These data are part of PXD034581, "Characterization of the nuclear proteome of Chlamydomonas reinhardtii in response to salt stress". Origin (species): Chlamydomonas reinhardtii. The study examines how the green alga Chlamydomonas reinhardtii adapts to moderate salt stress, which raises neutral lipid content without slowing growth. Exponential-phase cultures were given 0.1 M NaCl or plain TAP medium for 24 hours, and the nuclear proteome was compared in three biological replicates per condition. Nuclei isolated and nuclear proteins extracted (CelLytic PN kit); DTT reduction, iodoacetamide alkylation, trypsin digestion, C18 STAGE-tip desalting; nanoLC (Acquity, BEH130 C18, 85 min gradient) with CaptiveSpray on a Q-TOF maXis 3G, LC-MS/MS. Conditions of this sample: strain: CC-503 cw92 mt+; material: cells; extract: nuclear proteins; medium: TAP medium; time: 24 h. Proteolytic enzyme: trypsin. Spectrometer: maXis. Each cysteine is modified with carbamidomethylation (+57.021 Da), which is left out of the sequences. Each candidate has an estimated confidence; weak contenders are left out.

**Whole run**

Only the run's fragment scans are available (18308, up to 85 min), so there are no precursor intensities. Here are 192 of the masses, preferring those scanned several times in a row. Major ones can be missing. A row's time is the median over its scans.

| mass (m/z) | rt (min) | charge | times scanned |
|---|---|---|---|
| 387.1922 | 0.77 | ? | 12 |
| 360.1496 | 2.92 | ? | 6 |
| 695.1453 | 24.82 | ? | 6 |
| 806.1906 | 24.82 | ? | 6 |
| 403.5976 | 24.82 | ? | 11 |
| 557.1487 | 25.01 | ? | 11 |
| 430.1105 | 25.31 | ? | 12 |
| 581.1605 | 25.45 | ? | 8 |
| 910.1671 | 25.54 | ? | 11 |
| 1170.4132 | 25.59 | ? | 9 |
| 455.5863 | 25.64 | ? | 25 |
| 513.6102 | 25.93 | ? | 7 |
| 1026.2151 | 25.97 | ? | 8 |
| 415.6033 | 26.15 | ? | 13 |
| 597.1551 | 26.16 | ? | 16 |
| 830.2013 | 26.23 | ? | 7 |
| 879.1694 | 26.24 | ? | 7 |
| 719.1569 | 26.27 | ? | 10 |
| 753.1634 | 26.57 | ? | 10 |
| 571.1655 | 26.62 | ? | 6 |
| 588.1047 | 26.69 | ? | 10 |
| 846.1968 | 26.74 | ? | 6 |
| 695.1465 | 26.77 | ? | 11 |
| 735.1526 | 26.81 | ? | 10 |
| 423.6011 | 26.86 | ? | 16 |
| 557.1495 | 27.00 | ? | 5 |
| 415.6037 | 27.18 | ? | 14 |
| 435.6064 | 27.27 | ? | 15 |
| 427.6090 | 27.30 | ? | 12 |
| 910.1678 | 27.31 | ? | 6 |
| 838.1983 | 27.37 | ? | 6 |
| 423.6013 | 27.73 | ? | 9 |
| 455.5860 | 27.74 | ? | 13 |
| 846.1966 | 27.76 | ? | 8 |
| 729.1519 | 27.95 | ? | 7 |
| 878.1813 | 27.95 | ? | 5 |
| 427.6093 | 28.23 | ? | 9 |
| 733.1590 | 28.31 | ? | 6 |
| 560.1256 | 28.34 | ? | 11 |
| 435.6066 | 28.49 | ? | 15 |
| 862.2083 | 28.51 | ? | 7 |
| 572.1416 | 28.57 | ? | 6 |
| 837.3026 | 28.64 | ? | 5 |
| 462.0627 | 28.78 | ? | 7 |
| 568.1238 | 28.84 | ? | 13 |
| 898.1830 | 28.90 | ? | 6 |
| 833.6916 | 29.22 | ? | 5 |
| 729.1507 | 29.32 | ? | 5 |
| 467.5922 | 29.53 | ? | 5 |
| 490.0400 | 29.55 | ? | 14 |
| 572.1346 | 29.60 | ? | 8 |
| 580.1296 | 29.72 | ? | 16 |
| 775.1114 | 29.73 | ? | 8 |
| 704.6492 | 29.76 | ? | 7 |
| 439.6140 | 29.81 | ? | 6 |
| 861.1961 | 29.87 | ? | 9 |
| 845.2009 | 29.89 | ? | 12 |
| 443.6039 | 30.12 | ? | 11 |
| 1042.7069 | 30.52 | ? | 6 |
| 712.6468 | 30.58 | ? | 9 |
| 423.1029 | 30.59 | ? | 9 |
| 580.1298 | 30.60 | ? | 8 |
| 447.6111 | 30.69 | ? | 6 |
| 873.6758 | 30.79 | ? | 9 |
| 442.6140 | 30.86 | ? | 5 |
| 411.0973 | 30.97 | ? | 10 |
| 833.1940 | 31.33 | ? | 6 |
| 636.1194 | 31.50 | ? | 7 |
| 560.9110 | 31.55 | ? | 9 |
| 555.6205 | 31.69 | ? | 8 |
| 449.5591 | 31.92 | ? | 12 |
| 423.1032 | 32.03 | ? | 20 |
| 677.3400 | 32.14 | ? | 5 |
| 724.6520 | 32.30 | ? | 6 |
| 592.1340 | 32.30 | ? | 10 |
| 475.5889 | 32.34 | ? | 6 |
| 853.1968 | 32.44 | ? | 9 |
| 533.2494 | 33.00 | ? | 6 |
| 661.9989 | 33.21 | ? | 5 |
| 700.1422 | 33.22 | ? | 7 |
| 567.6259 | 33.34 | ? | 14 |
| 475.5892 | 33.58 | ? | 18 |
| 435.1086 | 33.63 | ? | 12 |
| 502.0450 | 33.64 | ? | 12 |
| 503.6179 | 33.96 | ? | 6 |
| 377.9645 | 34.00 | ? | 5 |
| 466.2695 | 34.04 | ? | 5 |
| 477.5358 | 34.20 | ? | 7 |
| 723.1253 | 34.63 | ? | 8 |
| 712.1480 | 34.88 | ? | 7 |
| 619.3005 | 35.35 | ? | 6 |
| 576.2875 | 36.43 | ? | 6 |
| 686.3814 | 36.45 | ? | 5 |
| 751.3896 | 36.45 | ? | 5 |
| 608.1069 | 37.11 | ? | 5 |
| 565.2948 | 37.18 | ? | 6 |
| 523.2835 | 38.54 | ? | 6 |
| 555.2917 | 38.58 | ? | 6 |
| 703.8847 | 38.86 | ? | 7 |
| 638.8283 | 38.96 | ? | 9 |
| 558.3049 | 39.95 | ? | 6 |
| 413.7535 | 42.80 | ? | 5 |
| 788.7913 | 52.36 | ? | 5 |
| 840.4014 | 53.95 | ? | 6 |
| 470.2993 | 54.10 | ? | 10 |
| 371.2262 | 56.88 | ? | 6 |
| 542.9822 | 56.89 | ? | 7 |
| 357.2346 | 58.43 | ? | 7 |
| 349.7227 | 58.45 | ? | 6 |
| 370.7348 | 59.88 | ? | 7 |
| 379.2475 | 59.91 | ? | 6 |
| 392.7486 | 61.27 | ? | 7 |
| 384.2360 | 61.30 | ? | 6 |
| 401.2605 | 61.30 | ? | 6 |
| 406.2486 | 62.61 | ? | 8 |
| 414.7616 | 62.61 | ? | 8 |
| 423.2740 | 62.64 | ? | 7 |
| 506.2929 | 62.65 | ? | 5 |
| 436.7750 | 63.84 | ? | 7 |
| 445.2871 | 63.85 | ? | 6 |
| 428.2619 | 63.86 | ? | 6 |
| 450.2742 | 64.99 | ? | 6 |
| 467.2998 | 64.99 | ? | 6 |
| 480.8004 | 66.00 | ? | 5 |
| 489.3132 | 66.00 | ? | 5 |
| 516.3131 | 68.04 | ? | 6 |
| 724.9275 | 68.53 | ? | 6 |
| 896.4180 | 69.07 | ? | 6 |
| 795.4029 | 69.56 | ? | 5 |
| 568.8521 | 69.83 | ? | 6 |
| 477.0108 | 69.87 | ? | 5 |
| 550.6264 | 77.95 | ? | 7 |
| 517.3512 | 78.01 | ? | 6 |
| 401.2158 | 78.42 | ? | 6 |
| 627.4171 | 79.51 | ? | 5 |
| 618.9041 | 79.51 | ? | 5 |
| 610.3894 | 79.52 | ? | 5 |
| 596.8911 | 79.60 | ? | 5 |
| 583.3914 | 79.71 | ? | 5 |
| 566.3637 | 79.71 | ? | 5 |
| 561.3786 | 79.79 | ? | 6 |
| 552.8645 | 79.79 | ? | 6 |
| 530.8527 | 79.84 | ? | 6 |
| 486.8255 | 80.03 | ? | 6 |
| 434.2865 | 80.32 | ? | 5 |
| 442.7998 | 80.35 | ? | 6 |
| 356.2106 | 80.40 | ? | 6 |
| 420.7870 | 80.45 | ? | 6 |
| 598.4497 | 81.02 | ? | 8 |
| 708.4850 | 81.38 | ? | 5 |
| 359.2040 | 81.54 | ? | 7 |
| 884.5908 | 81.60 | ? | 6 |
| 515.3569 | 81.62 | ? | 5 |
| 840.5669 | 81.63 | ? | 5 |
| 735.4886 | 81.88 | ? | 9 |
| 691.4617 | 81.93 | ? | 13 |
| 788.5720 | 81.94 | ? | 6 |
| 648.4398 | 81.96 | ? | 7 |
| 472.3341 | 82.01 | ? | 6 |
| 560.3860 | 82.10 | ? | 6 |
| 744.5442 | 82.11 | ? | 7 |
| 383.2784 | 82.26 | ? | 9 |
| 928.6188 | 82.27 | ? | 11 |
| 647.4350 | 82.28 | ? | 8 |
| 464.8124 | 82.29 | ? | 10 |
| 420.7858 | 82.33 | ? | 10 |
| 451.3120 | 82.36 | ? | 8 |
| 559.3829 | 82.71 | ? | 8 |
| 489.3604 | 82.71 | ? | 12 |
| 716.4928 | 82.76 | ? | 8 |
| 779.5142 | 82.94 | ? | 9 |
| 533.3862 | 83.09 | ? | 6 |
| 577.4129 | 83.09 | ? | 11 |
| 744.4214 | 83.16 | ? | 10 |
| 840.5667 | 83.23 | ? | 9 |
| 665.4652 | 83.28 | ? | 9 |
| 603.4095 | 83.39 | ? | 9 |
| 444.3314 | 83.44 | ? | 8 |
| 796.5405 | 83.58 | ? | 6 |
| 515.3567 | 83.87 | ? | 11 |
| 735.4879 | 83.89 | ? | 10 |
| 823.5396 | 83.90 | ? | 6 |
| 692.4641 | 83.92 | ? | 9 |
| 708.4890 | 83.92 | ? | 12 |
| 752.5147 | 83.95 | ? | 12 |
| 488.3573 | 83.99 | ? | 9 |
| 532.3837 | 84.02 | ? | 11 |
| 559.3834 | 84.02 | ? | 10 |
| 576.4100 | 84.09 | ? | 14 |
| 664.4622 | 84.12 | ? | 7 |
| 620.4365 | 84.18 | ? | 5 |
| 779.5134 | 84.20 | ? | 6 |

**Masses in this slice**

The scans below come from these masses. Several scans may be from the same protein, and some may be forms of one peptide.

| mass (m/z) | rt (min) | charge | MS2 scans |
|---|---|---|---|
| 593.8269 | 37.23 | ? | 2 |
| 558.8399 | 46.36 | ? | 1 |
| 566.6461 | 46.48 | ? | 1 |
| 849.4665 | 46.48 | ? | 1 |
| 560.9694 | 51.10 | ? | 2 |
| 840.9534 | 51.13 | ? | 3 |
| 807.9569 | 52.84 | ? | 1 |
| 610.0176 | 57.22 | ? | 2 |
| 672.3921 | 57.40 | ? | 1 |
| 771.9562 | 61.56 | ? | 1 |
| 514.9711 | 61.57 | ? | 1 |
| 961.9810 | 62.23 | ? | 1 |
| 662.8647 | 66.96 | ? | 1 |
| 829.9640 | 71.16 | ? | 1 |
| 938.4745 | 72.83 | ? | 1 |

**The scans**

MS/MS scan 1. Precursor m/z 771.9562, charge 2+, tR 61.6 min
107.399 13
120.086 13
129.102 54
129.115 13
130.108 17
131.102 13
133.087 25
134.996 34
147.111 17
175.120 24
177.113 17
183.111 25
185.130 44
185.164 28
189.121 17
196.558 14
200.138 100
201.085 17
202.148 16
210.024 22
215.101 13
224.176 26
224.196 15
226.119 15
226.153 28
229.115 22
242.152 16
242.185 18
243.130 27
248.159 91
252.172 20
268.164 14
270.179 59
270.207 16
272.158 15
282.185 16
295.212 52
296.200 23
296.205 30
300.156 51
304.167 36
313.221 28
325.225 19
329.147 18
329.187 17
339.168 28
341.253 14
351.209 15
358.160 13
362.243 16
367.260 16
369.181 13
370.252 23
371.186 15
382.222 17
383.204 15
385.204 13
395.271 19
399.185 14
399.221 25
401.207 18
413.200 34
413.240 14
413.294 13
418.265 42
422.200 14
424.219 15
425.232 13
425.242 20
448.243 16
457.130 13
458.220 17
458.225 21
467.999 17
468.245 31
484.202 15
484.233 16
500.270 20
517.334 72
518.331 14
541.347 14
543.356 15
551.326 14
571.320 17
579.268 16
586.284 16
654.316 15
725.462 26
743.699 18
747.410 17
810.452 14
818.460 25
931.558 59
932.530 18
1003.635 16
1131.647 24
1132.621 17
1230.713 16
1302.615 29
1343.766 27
Ions assigned:
129.10 → y1-H2O
147.11 → y1
183.11 → b2-NH3
200.14 → b2
248.16 → y2
270.18 → int. VGL
272.16 → int. GLT
295.21 → b3-H2O
296.20 → b3-NH3
300.16 → int. VEA
313.22 → b3
341.25 → int. KLV
385.20 → int. EAIA
395.27 → b4-NH3
399.22 → int. EVGL
413.24 → int. LVEA
418.27 → y4
517.33 → y5
725.46 → b7
747.41 → y7
818.46 → y8
931.56 → y9
1131.65 → y11
1230.71 → y12
1343.77 → y13
Putative IDs:
  AKLVEAIATEVGLTK (prob. 99%)
From: Uncharacterized protein (CHLRE_06g285401v5, A0A2K3DPX1)

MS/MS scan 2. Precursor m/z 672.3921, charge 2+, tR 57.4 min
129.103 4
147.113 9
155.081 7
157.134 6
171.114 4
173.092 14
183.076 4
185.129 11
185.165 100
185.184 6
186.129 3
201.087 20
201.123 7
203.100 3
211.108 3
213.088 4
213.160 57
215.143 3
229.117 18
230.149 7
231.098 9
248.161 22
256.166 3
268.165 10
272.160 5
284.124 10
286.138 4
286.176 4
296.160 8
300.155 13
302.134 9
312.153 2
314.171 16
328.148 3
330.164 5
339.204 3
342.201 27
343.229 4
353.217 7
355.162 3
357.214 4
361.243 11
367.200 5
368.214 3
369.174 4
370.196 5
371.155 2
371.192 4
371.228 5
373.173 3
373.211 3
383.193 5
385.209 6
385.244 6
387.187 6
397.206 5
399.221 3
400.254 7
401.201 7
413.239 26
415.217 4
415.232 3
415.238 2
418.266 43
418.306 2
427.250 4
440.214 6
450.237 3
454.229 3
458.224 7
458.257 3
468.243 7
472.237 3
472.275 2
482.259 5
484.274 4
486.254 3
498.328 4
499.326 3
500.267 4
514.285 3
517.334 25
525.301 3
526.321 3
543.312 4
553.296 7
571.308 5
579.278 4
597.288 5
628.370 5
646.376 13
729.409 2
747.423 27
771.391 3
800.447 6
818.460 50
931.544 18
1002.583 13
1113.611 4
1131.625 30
Against scan 1, the neutral mass is about 199.13 Da lighter. The peaks in common include scan 1's y1, y2, y4, y5, y7, y8, y9 and y11. Moved by the same mass: that scan's b7 to 526.32 (b5 here).
Ions assigned:
129.10 → y1-H2O
147.11 → y1
155.08 → int. AT-H2O
157.13 → int. AI-CO
171.11 → int. GL
173.09 → int. AT
183.08 → int. EA-H2O
185.13 → int. AI
185.17 → a2
201.09 → int. EA
201.12 → int. VE-CO
203.10 → int. TE-CO
211.11 → int. VE-H2O
213.09 → int. TE-H2O
213.16 → b2
229.12 → int. VE
230.15 → y2-H2O
231.10 → int. TE
248.16 → y2
256.17 → int. AIA
268.17 → int. IAT-H2O
272.16 → int. GLT
284.12 → int. ATE-H2O
286.14 → int. EVG
286.18 → int. IAT
296.16 → int. EAI-H2O
300.16 → int. VEA
302.13 → int. ATE
312.15 → int. TEV-H2O
314.17 → int. EAI
330.16 → int. TEV
342.20 → b3
357.21 → int. AIAT
361.24 → y3
371.23 → int. VGLT
385.21 → int. EAIA
385.24 → a4
387.19 → int. TEVG
399.22 → int. EVGL
400.25 → y4-H2O
401.20 → int. ATEV
413.24 → b4
415.22 → int. IATE
418.27 → y4
498.33 → a5
499.33 → y5-H2O
517.33 → y5
526.32 → b5
628.37 → y6-H2O
646.38 → y6
729.41 → y7-H2O
747.42 → y7
800.45 → y8-H2O
818.46 → y8
931.54 → y9
1002.58 → y10
1113.61 → y11-H2O
1131.63 → y11
Putative IDs:
  LVEAIATEVGLTK (prob. 99%)
From: Uncharacterized protein (CHLRE_06g285401v5, A0A2K3DPX1)

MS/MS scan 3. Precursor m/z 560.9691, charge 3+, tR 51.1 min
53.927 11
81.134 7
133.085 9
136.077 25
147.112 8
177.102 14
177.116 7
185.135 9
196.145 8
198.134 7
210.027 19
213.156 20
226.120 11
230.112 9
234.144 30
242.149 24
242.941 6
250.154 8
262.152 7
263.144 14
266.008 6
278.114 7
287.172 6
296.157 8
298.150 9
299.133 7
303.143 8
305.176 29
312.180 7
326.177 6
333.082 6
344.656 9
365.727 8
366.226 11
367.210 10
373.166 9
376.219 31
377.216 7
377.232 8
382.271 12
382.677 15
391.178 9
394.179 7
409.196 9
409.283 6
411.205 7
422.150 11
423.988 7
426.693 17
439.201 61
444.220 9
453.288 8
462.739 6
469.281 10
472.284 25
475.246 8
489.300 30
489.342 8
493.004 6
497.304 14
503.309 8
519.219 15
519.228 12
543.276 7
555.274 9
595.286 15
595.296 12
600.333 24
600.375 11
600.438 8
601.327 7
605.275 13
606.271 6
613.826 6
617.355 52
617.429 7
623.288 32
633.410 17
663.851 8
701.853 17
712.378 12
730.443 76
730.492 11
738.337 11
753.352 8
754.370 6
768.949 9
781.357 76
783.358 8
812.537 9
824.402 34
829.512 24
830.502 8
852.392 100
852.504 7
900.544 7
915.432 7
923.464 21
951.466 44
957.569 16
Ions assigned:
147.11 → y1
230.11 → int. TGA
234.14 → y2
242.15 → int. LQ
287.17 → y3-H2O
299.13 → int. NPS
303.14 → b6-H2O^2
305.18 → y3
365.73 → y7^2
376.22 → y4
382.68 → b8-NH3^2
391.18 → b8^2
411.21 → a4
426.69 → b9^2
439.20 → b4
472.28 → y5-NH3
489.30 → y5
519.23 → b5-NH3
595.30 → a6
600.33 → y6-NH3
605.28 → b6-H2O
606.27 → b6-NH3
617.36 → y6
623.29 → b6
730.44 → y7
781.36 → b8
824.40 → a9
829.51 → y8
852.39 → b9
900.54 → y9
923.46 → a10
951.47 → b10
957.57 → y10
Putative IDs:
  [Gln->pyro-Glu]-QGRNPSTGAVLQIAASK (prob. 99%)
From: Uncharacterized protein (CHLRE_06g285401v5, A0A2K3DPX1)

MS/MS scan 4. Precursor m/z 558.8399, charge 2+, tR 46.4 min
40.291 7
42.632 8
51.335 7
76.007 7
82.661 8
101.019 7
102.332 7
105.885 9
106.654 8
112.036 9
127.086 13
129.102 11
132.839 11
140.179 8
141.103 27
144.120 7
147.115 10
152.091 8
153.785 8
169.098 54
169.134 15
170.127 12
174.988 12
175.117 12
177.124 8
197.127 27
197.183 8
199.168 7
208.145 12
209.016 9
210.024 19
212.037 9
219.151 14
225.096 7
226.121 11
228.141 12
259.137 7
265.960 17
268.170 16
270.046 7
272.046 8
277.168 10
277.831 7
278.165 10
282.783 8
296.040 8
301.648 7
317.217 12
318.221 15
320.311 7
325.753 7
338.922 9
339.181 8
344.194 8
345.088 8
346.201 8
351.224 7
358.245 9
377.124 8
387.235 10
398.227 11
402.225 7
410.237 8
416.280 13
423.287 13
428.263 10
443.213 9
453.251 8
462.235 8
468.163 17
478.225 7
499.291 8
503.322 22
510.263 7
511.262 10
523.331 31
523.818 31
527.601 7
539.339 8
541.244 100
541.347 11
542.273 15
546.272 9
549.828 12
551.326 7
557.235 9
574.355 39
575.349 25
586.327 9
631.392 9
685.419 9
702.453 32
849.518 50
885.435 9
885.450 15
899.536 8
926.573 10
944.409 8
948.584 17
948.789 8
Ions assigned:
129.10 → y1-H2O
141.10 → a2
147.12 → y1
169.10 → b2
268.17 → b3
317.22 → y3
416.28 → y4
503.32 → y5
523.33 → y10^2
549.83 → parent-H2O^2
574.36 → y6
685.42 → y7-NH3
702.45 → y7
849.52 → y8
948.58 → y9
Putative IDs:
  APVFKASVGLK (prob. 99%)
From: Uncharacterized protein (CHLRE_06g285401v5, A0A2K3DPX1)

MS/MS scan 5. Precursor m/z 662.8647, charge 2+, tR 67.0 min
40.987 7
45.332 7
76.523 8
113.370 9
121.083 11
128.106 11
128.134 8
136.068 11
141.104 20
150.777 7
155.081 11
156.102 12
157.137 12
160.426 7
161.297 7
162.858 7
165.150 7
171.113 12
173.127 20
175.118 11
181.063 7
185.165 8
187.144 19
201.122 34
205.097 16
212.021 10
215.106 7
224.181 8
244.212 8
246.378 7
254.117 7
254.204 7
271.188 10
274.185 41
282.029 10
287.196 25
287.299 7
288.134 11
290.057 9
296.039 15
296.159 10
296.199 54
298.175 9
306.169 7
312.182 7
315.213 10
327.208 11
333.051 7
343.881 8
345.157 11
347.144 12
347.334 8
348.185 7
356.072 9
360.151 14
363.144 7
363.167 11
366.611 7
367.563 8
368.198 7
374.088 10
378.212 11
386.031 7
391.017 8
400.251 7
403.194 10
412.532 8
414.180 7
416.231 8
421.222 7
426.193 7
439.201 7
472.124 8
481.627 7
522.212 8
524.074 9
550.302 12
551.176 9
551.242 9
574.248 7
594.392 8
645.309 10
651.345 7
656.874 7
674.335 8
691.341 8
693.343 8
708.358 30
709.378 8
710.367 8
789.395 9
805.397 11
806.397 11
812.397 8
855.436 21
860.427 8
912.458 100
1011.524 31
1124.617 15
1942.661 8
Ions assigned:
173.13 → a2
175.12 → y1
201.12 → b2
274.19 → y2
296.20 → b3-H2O
363.17 → int. GFGT
550.30 → y4
651.35 → y5
691.34 → y6-NH3
708.36 → y6
855.44 → y7
912.46 → y8
1011.52 → y9
1124.62 → y10
Putative IDs:
  VTIVGFGTFEVR (prob. 99%)
From: Uncharacterized protein (CHLRE_06g285401v5, A0A2K3DPX1)

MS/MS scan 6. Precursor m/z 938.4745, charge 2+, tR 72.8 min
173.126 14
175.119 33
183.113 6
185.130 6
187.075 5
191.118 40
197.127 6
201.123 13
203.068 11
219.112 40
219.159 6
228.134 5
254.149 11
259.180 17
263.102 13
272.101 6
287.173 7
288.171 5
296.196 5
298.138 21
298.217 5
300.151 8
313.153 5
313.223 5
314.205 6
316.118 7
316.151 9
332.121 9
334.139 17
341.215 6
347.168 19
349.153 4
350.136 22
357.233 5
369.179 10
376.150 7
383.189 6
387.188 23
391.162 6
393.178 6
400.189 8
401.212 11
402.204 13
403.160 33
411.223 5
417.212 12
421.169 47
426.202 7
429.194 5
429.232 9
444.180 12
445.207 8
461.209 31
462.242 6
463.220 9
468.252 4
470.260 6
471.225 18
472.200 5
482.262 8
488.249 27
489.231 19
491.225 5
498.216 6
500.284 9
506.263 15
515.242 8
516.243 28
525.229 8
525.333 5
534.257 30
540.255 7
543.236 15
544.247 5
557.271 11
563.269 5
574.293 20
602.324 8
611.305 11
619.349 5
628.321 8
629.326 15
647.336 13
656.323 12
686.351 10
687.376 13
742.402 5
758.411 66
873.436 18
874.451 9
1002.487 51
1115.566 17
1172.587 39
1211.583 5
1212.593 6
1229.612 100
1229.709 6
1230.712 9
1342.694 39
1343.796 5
Ions assigned:
173.13 → int. SL-CO
175.12 → y1
183.11 → int. SL-H2O
191.12 → a2
201.12 → int. SL
219.11 → b2
228.13 → int. IN
263.10 → int. FD
296.20 → int. SLI-H2O
298.14 → int. DSL-H2O
314.21 → int. SLI
316.15 → int. DSL
332.12 → int. FDS-H2O
334.14 → b3
341.22 → int. LIN
347.17 → y3
350.14 → int. FDS
393.18 → a4
403.16 → b4-H2O
421.17 → b4
429.19 → int. IEDA
429.23 → int. DSLI
444.18 → y4-NH3
461.21 → y4
463.22 → int. FDSL
506.26 → a5
516.24 → b5-H2O
534.26 → b5
557.27 → y5-NH3
574.29 → y5
629.33 → b6-H2O
647.34 → b6
686.35 → b7-H2O
687.38 → y6
758.41 → y7
873.44 → y8
874.45 → b9
1002.49 → y9
1115.57 → y10
1172.59 → y11
1211.58 → y12-H2O
1212.59 → y12-NH3
1229.61 → y12
1342.69 → y13
Putative IDs:
  AFDSLIGGIEDALINGDR (prob. 99%)
From: Uncharacterized protein (CHLRE_06g285401v5, A0A2K3DPX1)

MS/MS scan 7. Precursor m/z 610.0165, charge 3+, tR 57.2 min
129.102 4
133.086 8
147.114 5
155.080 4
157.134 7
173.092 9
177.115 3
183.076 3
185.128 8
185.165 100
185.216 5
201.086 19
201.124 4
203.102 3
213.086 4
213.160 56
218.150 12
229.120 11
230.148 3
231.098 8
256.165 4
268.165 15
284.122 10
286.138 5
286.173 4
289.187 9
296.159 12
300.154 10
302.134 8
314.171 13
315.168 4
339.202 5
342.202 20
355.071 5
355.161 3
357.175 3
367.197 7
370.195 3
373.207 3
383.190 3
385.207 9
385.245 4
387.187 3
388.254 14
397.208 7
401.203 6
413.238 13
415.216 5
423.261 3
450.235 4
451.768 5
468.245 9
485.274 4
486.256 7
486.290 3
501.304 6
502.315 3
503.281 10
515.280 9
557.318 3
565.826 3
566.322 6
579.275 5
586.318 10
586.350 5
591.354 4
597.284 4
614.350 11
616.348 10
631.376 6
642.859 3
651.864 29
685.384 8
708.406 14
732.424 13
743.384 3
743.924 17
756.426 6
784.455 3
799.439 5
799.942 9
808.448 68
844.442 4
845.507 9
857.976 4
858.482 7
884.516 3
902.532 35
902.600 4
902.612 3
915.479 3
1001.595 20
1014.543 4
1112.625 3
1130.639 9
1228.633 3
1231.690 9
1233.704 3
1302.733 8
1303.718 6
Compared with scan 2, this peptide measures about 484.26 Da heavier. The peaks in common include that scan's b2, b3, b4 and y1. Moved by the same mass: scan 2's y2 to 732.42 (y7 here), y3 to 845.51 (y8 here), y4 to 902.53 (y9 here), y5 to 1001.60 (y10 here), y6 to 1130.64 (y11 here).
Ions assigned:
129.10 → y1-H2O
147.11 → y1
155.08 → int. AT-H2O
157.13 → int. AI-CO
173.09 → int. AT
183.08 → int. EA-H2O
185.13 → int. AI
185.17 → a2
201.09 → int. EA
201.12 → y2-NH3
203.10 → int. TE-CO
213.09 → int. TE-H2O
213.16 → b2
218.15 → y2
229.12 → int. VE
230.15 → int. TK
231.10 → int. TE
256.17 → int. AIA
284.12 → int. ATE-H2O
286.14 → int. EVG
289.19 → y3
296.16 → int. EAI-H2O
300.15 → int. VEA
302.13 → int. ATE
314.17 → int. EAI
342.20 → b3
357.18 → int. DVAA
385.21 → int. EAIA
385.25 → a4
387.19 → int. TEVG
388.25 → y4
401.20 → int. ATEV
413.24 → b4
415.22 → int. IATE
423.26 → y8^2
451.77 → y9^2
485.27 → y5-H2O
486.26 → y5-NH3
501.30 → y10^2
503.28 → y5
557.32 → y11-NH3^2
565.83 → y11^2
614.35 → y6-NH3
616.35 → y12^2
631.38 → y6
642.86 → y13-H2O^2
651.86 → y13^2
708.41 → y14^2
732.42 → y7
743.92 → y15^2
799.44 → y16-H2O^2
799.94 → y16-NH3^2
808.45 → y16^2
845.51 → y8
857.98 → y17^2
858.48 → y17^2 M+1
884.52 → y9-H2O
902.53 → y9
1001.60 → y10
1112.63 → y11-H2O
1130.64 → y11
1231.69 → y12
1302.73 → y13
Putative IDs:
  LVEAIATEVGLTKDVAAK (prob. 99%)
From: Uncharacterized protein (CHLRE_06g285401v5, A0A2K3DPX1)

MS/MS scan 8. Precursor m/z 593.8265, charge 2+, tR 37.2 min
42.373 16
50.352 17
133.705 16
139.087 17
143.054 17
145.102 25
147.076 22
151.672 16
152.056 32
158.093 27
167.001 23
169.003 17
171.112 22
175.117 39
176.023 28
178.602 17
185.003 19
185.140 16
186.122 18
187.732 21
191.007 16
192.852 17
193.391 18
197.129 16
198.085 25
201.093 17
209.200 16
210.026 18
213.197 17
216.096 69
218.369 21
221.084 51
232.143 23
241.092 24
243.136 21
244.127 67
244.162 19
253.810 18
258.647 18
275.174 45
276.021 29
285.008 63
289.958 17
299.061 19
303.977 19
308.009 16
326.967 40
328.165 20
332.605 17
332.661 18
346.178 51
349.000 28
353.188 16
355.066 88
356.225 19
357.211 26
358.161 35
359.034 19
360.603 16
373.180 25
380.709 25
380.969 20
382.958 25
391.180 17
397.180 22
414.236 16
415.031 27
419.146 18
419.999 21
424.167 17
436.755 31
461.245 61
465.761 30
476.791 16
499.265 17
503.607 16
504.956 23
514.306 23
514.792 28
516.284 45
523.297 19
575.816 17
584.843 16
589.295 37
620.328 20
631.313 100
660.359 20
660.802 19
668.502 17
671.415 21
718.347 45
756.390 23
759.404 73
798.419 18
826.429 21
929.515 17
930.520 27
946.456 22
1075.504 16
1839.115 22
Ions assigned:
158.09 → y1-NH3
175.12 → y1
232.14 → y2
346.18 → y3
436.76 → y8^2
499.27 → y5-NH3
514.79 → y10^2
516.28 → y5
631.31 → y6
759.40 → y7
929.52 → y9
Putative IDs:
  ASVGLKDAVNGR (prob. 99%)
From: Uncharacterized protein (CHLRE_06g285401v5, A0A2K3DPX1)

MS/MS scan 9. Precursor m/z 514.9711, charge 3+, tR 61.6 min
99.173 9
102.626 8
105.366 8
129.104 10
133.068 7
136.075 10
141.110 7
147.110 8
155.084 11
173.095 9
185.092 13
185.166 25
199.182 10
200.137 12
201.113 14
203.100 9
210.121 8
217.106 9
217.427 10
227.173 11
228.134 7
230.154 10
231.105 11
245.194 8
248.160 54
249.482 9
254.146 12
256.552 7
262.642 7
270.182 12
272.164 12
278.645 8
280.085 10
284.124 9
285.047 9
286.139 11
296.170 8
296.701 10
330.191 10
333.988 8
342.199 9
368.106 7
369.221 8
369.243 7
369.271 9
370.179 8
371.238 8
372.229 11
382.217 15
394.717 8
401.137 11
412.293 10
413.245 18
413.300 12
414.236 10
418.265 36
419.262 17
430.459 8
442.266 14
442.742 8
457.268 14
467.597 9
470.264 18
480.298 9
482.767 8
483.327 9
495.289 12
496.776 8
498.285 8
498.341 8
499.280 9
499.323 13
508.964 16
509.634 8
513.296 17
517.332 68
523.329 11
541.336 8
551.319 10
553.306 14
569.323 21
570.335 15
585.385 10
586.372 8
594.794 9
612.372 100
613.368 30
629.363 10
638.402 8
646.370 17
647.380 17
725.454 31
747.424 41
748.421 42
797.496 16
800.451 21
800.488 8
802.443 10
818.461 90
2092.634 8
The same neutral mass as scan 1, in a different charge state and at about the same time. Recurring here: that scan's b2, b7, y1, y2, y4, y5, y7 and y8.
Ions assigned:
147.11 → y1
200.14 → b2
230.15 → y2-H2O
248.16 → y2
270.18 → int. VGL
286.14 → int. EVG
342.20 → int. LVE
412.29 → b4
418.27 → y4
457.27 → y9-H2O^2
499.32 → y5-H2O
508.96 → parent-H2O^3
517.33 → y5
523.33 → b5-H2O
541.34 → b5
612.37 → b6
646.37 → y6
725.45 → b7
747.42 → y7
800.45 → y8-H2O
818.46 → y8
Putative IDs:
  AKLVEAIATEVGLTK (prob. 99%)
From: Uncharacterized protein (CHLRE_06g285401v5, A0A2K3DPX1)

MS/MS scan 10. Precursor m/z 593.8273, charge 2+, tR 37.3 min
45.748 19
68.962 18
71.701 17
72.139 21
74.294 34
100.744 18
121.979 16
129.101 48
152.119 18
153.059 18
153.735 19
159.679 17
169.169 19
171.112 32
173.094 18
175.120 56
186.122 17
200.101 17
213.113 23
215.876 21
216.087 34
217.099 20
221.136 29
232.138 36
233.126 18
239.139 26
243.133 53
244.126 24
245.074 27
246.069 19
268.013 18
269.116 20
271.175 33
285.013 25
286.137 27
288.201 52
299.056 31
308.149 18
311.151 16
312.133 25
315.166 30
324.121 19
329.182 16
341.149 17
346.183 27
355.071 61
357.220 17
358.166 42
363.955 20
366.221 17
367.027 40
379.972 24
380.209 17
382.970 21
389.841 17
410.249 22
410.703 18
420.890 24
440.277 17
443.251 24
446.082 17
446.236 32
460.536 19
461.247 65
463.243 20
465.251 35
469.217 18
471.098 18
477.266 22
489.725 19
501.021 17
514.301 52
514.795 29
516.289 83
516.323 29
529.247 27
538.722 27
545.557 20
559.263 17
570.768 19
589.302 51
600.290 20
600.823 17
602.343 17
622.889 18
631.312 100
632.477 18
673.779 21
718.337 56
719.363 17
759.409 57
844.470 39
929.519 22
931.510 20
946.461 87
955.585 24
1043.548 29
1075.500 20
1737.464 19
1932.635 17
The same precursor as scan 8 and at about the same time. The peaks in common include scan 8's y1, y2, y3, y5, y6, y7, y9 and y10^2.
Ions assigned:
175.12 → y1
232.14 → y2
315.17 → b4
346.18 → y3
380.21 → y7^2
514.80 → y10^2
516.29 → y5
631.31 → y6
759.41 → y7
929.52 → y9
Putative IDs:
  ASVGLKDAVNGR (prob. 99%)
From: Uncharacterized protein (CHLRE_06g285401v5, A0A2K3DPX1)

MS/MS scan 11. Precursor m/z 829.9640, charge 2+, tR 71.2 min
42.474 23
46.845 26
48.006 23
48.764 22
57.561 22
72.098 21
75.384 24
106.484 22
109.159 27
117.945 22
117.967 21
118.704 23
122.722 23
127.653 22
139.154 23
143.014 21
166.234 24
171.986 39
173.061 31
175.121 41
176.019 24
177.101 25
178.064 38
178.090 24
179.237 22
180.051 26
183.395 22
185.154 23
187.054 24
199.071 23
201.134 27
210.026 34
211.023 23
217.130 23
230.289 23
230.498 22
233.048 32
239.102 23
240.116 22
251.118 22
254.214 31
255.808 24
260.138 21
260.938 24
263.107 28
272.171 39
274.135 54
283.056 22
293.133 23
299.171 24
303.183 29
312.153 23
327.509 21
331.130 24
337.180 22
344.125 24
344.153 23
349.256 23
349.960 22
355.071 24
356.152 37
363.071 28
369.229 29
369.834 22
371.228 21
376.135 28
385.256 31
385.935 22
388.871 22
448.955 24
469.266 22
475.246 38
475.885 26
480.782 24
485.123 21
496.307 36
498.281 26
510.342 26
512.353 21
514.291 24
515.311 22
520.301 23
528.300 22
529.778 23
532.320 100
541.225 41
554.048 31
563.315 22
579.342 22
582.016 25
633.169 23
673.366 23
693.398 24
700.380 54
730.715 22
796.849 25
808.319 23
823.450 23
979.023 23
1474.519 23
Ions assigned:
175.12 → y1
272.17 → y2
274.14 → b3
385.26 → y3
498.28 → b10-NH3^2
528.30 → y9-NH3^2
532.32 → y4
693.40 → y12^2
700.38 → b7
Putative IDs:
  SSVLEALVGRDFLPR (prob. 90%)
From: Dynamin-related GTPase (CHLRE_17g724150v5, A0A2K3CQI1)

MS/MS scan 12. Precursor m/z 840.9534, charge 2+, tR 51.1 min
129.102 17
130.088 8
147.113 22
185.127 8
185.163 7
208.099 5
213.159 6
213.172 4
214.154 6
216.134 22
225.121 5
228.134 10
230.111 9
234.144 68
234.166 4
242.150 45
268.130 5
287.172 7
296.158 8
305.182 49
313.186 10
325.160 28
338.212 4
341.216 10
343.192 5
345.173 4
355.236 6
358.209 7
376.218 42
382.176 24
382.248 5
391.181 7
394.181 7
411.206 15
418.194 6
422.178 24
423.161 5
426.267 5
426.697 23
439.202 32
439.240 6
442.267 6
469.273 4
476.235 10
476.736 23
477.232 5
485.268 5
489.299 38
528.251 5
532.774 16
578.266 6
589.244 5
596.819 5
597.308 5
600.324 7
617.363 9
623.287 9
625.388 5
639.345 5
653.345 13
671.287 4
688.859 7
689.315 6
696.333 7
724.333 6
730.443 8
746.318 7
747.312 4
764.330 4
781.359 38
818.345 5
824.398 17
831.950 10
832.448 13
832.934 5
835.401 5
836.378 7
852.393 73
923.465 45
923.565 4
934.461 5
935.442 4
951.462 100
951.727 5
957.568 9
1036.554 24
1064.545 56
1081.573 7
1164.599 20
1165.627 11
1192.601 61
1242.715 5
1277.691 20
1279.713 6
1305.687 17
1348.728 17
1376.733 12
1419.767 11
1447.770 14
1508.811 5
Same neutral mass as scan 3, at another charge and at about the same time. Shared peaks include scan 3's y1, y2, y3, y4, y5, y6, y7 and y10.
Ions assigned:
129.10 → y1-H2O
130.09 → y1-NH3
147.11 → y1
185.13 → int. IA
185.16 → int. VL-CO
213.16 → int. VL
214.15 → int. LQ-CO
216.13 → y2-H2O
228.13 → int. GAV
230.11 → int. TGA
234.14 → y2
242.15 → int. LQ
287.17 → y3-H2O
305.18 → y3
313.19 → int. QIA
325.16 → b3
341.22 → int. VLQ
358.21 → y4-H2O
376.22 → y4
382.18 → b8-H2O^2
391.18 → b8^2
411.21 → a4
418.19 → b9-NH3^2
422.18 → b4-NH3
426.27 → int. LQIA
426.70 → b9^2
439.20 → b4
442.27 → y9-NH3^2
476.24 → b10^2
489.30 → y5
532.77 → b11^2
600.32 → y6-NH3
617.36 → y6
623.29 → b6
653.35 → b13^2
688.86 → b14^2
724.33 → b7
730.44 → y7
764.33 → b8-NH3
781.36 → b8
824.40 → a9
831.95 → parent-H2O^2
832.45 → parent-NH3^2
852.39 → b9
923.47 → a10
951.46 → b10
957.57 → y10
1036.55 → a11
1064.55 → b11
1192.60 → b12
1242.72 → y13
1277.69 → a13
1305.69 → b13
1348.73 → a14
1376.73 → b14
1419.77 → a15
1447.77 → b15
Putative IDs:
  [Gln->pyro-Glu]-QGRNPSTGAVLQIAASK (prob. 99%)
From: Uncharacterized protein (CHLRE_06g285401v5, A0A2K3DPX1)

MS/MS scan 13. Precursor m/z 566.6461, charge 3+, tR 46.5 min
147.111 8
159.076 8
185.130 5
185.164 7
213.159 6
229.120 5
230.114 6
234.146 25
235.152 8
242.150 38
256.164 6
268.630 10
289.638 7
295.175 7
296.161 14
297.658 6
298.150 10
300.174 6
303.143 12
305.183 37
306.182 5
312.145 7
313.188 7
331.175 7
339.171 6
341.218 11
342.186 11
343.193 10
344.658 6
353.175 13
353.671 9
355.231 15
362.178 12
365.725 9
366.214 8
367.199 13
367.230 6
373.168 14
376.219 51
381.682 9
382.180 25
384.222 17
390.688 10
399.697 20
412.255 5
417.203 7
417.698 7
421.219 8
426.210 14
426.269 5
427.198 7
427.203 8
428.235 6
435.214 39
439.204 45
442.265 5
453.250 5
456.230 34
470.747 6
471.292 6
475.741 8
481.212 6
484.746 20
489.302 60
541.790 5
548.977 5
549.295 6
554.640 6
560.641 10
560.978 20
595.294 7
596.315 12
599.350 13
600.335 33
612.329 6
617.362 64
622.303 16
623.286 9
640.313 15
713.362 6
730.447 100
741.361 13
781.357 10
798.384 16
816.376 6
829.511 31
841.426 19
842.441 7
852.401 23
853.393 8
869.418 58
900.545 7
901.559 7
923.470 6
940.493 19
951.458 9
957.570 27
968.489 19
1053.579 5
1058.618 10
Relative to scan 12, the neutral mass is about 17.02 Da heavier. Shared peaks include scan 12's y1, y2, y3, y4, y5, y6, y7 and y10. Moved by the same mass: scan 12's b3 to 342.19, b4 to 456.23, b6 to 640.31, b7 to 741.36, b8 to 798.38.
Ions assigned:
147.11 → y1
159.08 → int. TG
185.16 → int. VL-CO
213.16 → int. VL
230.11 → int. TGA
234.15 → y2
242.15 → int. LQ
256.16 → int. IAA
268.63 → b5-NH3^2
300.17 → y6-H2O^2
305.18 → y3
312.15 → b6-NH3^2
313.19 → int. QIA
341.22 → int. VLQ
342.19 → b3
355.23 → int. LQI
362.18 → b7-H2O^2
365.73 → y7^2
376.22 → y4
384.22 → int. QIAA
390.69 → b8-H2O^2
399.70 → b8^2
412.26 → int. AVLQ
426.21 → b9-H2O^2
426.27 → int. LQIA
428.24 → a4
435.21 → b9^2
439.20 → b4-NH3
442.27 → y9-NH3^2
456.23 → b4
471.29 → y5-H2O
475.74 → b10-H2O^2
484.75 → b10^2
489.30 → y5
560.64 → parent-H2O^3
560.98 → parent-NH3^3
596.32 → b12-H2O^2
599.35 → y6-H2O
600.34 → y6-NH3
617.36 → y6
622.30 → b6-H2O
623.29 → b6-NH3
640.31 → b6
713.36 → a7
730.45 → y7
741.36 → b7
781.36 → b8-NH3
798.38 → b8
829.51 → y8
841.43 → a9
852.40 → b9-NH3
869.42 → b9
900.55 → y9
940.49 → a10
951.46 → b10-NH3
957.57 → y10
968.49 → b10
1058.62 → y11
Putative IDs:
  QGRNPSTGAVLQIAASK (prob. 99%)
From: Uncharacterized protein (CHLRE_06g285401v5, A0A2K3DPX1)

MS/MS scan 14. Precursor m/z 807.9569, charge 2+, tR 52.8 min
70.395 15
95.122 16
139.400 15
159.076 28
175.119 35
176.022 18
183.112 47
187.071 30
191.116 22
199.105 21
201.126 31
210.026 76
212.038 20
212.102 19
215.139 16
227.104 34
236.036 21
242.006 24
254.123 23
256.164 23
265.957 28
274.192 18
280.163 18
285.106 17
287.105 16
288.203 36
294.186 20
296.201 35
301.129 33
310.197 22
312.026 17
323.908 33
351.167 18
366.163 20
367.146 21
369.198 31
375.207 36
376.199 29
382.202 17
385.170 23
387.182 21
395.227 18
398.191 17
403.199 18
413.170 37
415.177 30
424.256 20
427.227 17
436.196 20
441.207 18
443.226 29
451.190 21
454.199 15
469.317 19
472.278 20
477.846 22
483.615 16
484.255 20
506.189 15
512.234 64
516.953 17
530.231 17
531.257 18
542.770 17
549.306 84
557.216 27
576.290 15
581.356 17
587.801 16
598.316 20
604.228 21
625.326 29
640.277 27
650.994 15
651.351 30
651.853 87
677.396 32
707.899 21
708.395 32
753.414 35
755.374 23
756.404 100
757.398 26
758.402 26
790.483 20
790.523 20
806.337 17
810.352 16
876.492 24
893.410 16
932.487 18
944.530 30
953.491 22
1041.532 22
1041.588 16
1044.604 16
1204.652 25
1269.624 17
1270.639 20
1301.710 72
Ions assigned:
183.11 → b2-H2O
201.13 → b2
294.19 → y2
296.20 → b3-H2O
395.23 → y3
549.31 → y5
651.35 → y12^2
677.40 → y6
707.90 → y13^2
708.40 → y13^2 M+1
790.48 → y7
1204.65 → y11
1301.71 → y12
Putative IDs:
  VTIPEGEVIKPGTFK (prob. 99%)
From: DnaJ-like protein (CHLRE_17g701500v5, A0A2K3CNY6)

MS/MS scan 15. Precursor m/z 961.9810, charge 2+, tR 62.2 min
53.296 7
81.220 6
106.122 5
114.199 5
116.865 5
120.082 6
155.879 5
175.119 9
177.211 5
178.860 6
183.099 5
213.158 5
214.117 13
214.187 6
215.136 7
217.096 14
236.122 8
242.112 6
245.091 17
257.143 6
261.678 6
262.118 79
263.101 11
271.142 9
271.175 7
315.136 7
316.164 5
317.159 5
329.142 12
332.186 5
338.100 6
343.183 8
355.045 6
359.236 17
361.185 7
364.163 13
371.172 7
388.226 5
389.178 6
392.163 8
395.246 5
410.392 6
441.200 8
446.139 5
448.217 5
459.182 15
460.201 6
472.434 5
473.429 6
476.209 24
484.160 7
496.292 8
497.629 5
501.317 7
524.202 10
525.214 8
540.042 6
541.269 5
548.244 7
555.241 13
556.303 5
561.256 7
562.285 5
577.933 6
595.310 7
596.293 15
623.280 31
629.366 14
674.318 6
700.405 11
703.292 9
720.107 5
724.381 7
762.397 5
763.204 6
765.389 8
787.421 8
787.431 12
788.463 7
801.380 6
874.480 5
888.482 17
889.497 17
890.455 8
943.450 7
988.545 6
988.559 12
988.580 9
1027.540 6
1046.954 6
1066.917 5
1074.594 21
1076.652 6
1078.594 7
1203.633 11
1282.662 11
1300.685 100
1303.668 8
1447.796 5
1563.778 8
Ions assigned:
120.08 → immonium F
175.12 → y1
214.12 → int. NV
245.09 → b2-NH3
262.12 → b2
263.10 → int. DF
271.18 → y2-NH3
329.14 → int. NVD
343.18 → b3-H2O
359.24 → y3
361.19 → b3
448.22 → a4
459.18 → b4-NH3
476.21 → b4
501.32 → y5
623.28 → b5
629.37 → y6
700.41 → y7
724.38 → y14^2
787.43 → y8
888.48 → y9
1074.59 → y11
1203.63 → y12
1282.66 → y13-H2O
1300.69 → y13
Putative IDs:
  FNVDFPESVTSAQAAAIR (prob. 99%)
From: DnaJ-like protein (CHLRE_17g701500v5, A0A2K3CNY6)

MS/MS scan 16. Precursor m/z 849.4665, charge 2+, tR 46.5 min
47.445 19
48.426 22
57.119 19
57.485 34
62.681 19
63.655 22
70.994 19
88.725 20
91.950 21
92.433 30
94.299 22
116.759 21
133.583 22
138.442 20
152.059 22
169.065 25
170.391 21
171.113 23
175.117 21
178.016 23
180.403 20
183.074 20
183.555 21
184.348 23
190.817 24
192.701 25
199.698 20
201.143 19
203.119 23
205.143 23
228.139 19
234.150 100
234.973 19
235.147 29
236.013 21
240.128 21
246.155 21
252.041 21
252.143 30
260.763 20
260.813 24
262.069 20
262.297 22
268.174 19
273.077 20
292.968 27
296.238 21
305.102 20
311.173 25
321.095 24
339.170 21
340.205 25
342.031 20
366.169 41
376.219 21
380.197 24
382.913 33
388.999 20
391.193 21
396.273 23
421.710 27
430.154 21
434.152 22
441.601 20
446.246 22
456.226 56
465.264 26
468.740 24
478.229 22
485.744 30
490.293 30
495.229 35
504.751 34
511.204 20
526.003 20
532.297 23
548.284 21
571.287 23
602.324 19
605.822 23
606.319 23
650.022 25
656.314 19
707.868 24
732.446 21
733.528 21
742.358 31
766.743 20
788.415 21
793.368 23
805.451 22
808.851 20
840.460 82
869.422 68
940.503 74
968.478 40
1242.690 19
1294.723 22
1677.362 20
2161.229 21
Same neutral mass as scan 13, at another charge and at about the same time. The peaks in common include scan 13's b4, b10 and y4.
Ions assigned:
376.22 → y4
456.23 → b4
840.46 → parent-H2O^2
968.48 → b10
1242.69 → y13
Putative IDs:
  QGRNPSTGAVLQIAASK (prob. 90%)
From: Uncharacterized protein (CHLRE_06g285401v5, A0A2K3DPX1)

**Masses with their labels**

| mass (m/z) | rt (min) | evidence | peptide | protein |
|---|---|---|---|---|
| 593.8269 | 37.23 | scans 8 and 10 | ASVGLKDAVNGR | Uncharacterized protein (A0A2K3DPX1) |
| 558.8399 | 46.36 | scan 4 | APVFKASVGLK | Uncharacterized protein (A0A2K3DPX1) |
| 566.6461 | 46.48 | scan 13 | QGRNPSTGAVLQIAASK | Uncharacterized protein (A0A2K3DPX1) |
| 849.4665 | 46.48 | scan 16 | QGRNPSTGAVLQIAASK | Uncharacterized protein (A0A2K3DPX1) |
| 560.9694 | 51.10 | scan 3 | [Gln->pyro-Glu]-QGRNPSTGAVLQIAASK | Uncharacterized protein (A0A2K3DPX1) |
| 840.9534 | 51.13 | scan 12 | [Gln->pyro-Glu]-QGRNPSTGAVLQIAASK | Uncharacterized protein (A0A2K3DPX1) |
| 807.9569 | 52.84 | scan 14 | VTIPEGEVIKPGTFK | DnaJ-like protein (A0A2K3CNY6) |
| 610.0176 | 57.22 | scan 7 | LVEAIATEVGLTKDVAAK | Uncharacterized protein (A0A2K3DPX1) |
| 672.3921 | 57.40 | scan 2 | LVEAIATEVGLTK | Uncharacterized protein (A0A2K3DPX1) |
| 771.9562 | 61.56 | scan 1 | AKLVEAIATEVGLTK | Uncharacterized protein (A0A2K3DPX1) |
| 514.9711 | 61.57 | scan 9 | AKLVEAIATEVGLTK | Uncharacterized protein (A0A2K3DPX1) |
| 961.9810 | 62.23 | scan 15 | FNVDFPESVTSAQAAAIR | DnaJ-like protein (A0A2K3CNY6) |
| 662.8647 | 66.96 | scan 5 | VTIVGFGTFEVR | Uncharacterized protein (A0A2K3DPX1) |
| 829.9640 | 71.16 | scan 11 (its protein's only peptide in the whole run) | SSVLEALVGRDFLPR | Dynamin-related GTPase (A0A2K3CQI1) (rests on one peptide) |
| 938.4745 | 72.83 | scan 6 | AFDSLIGGIEDALINGDR | Uncharacterized protein (A0A2K3DPX1) |

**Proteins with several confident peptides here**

- Scans 1, 2, 3, 4, 5, 6, 7, 8, 9, 10, 12, 13 and 16: 8 peptides of Uncharacterized protein (CHLRE_06g285401v5, A0A2K3DPX1). These scans cover residues 42-91 and 97-130 of its 178 residues.
- Scans 14 and 15: 2 peptides of DnaJ-like protein (CHLRE_17g701500v5, A0A2K3CNY6). These scans cover residues 326-340 and 363-380 of its 450 residues.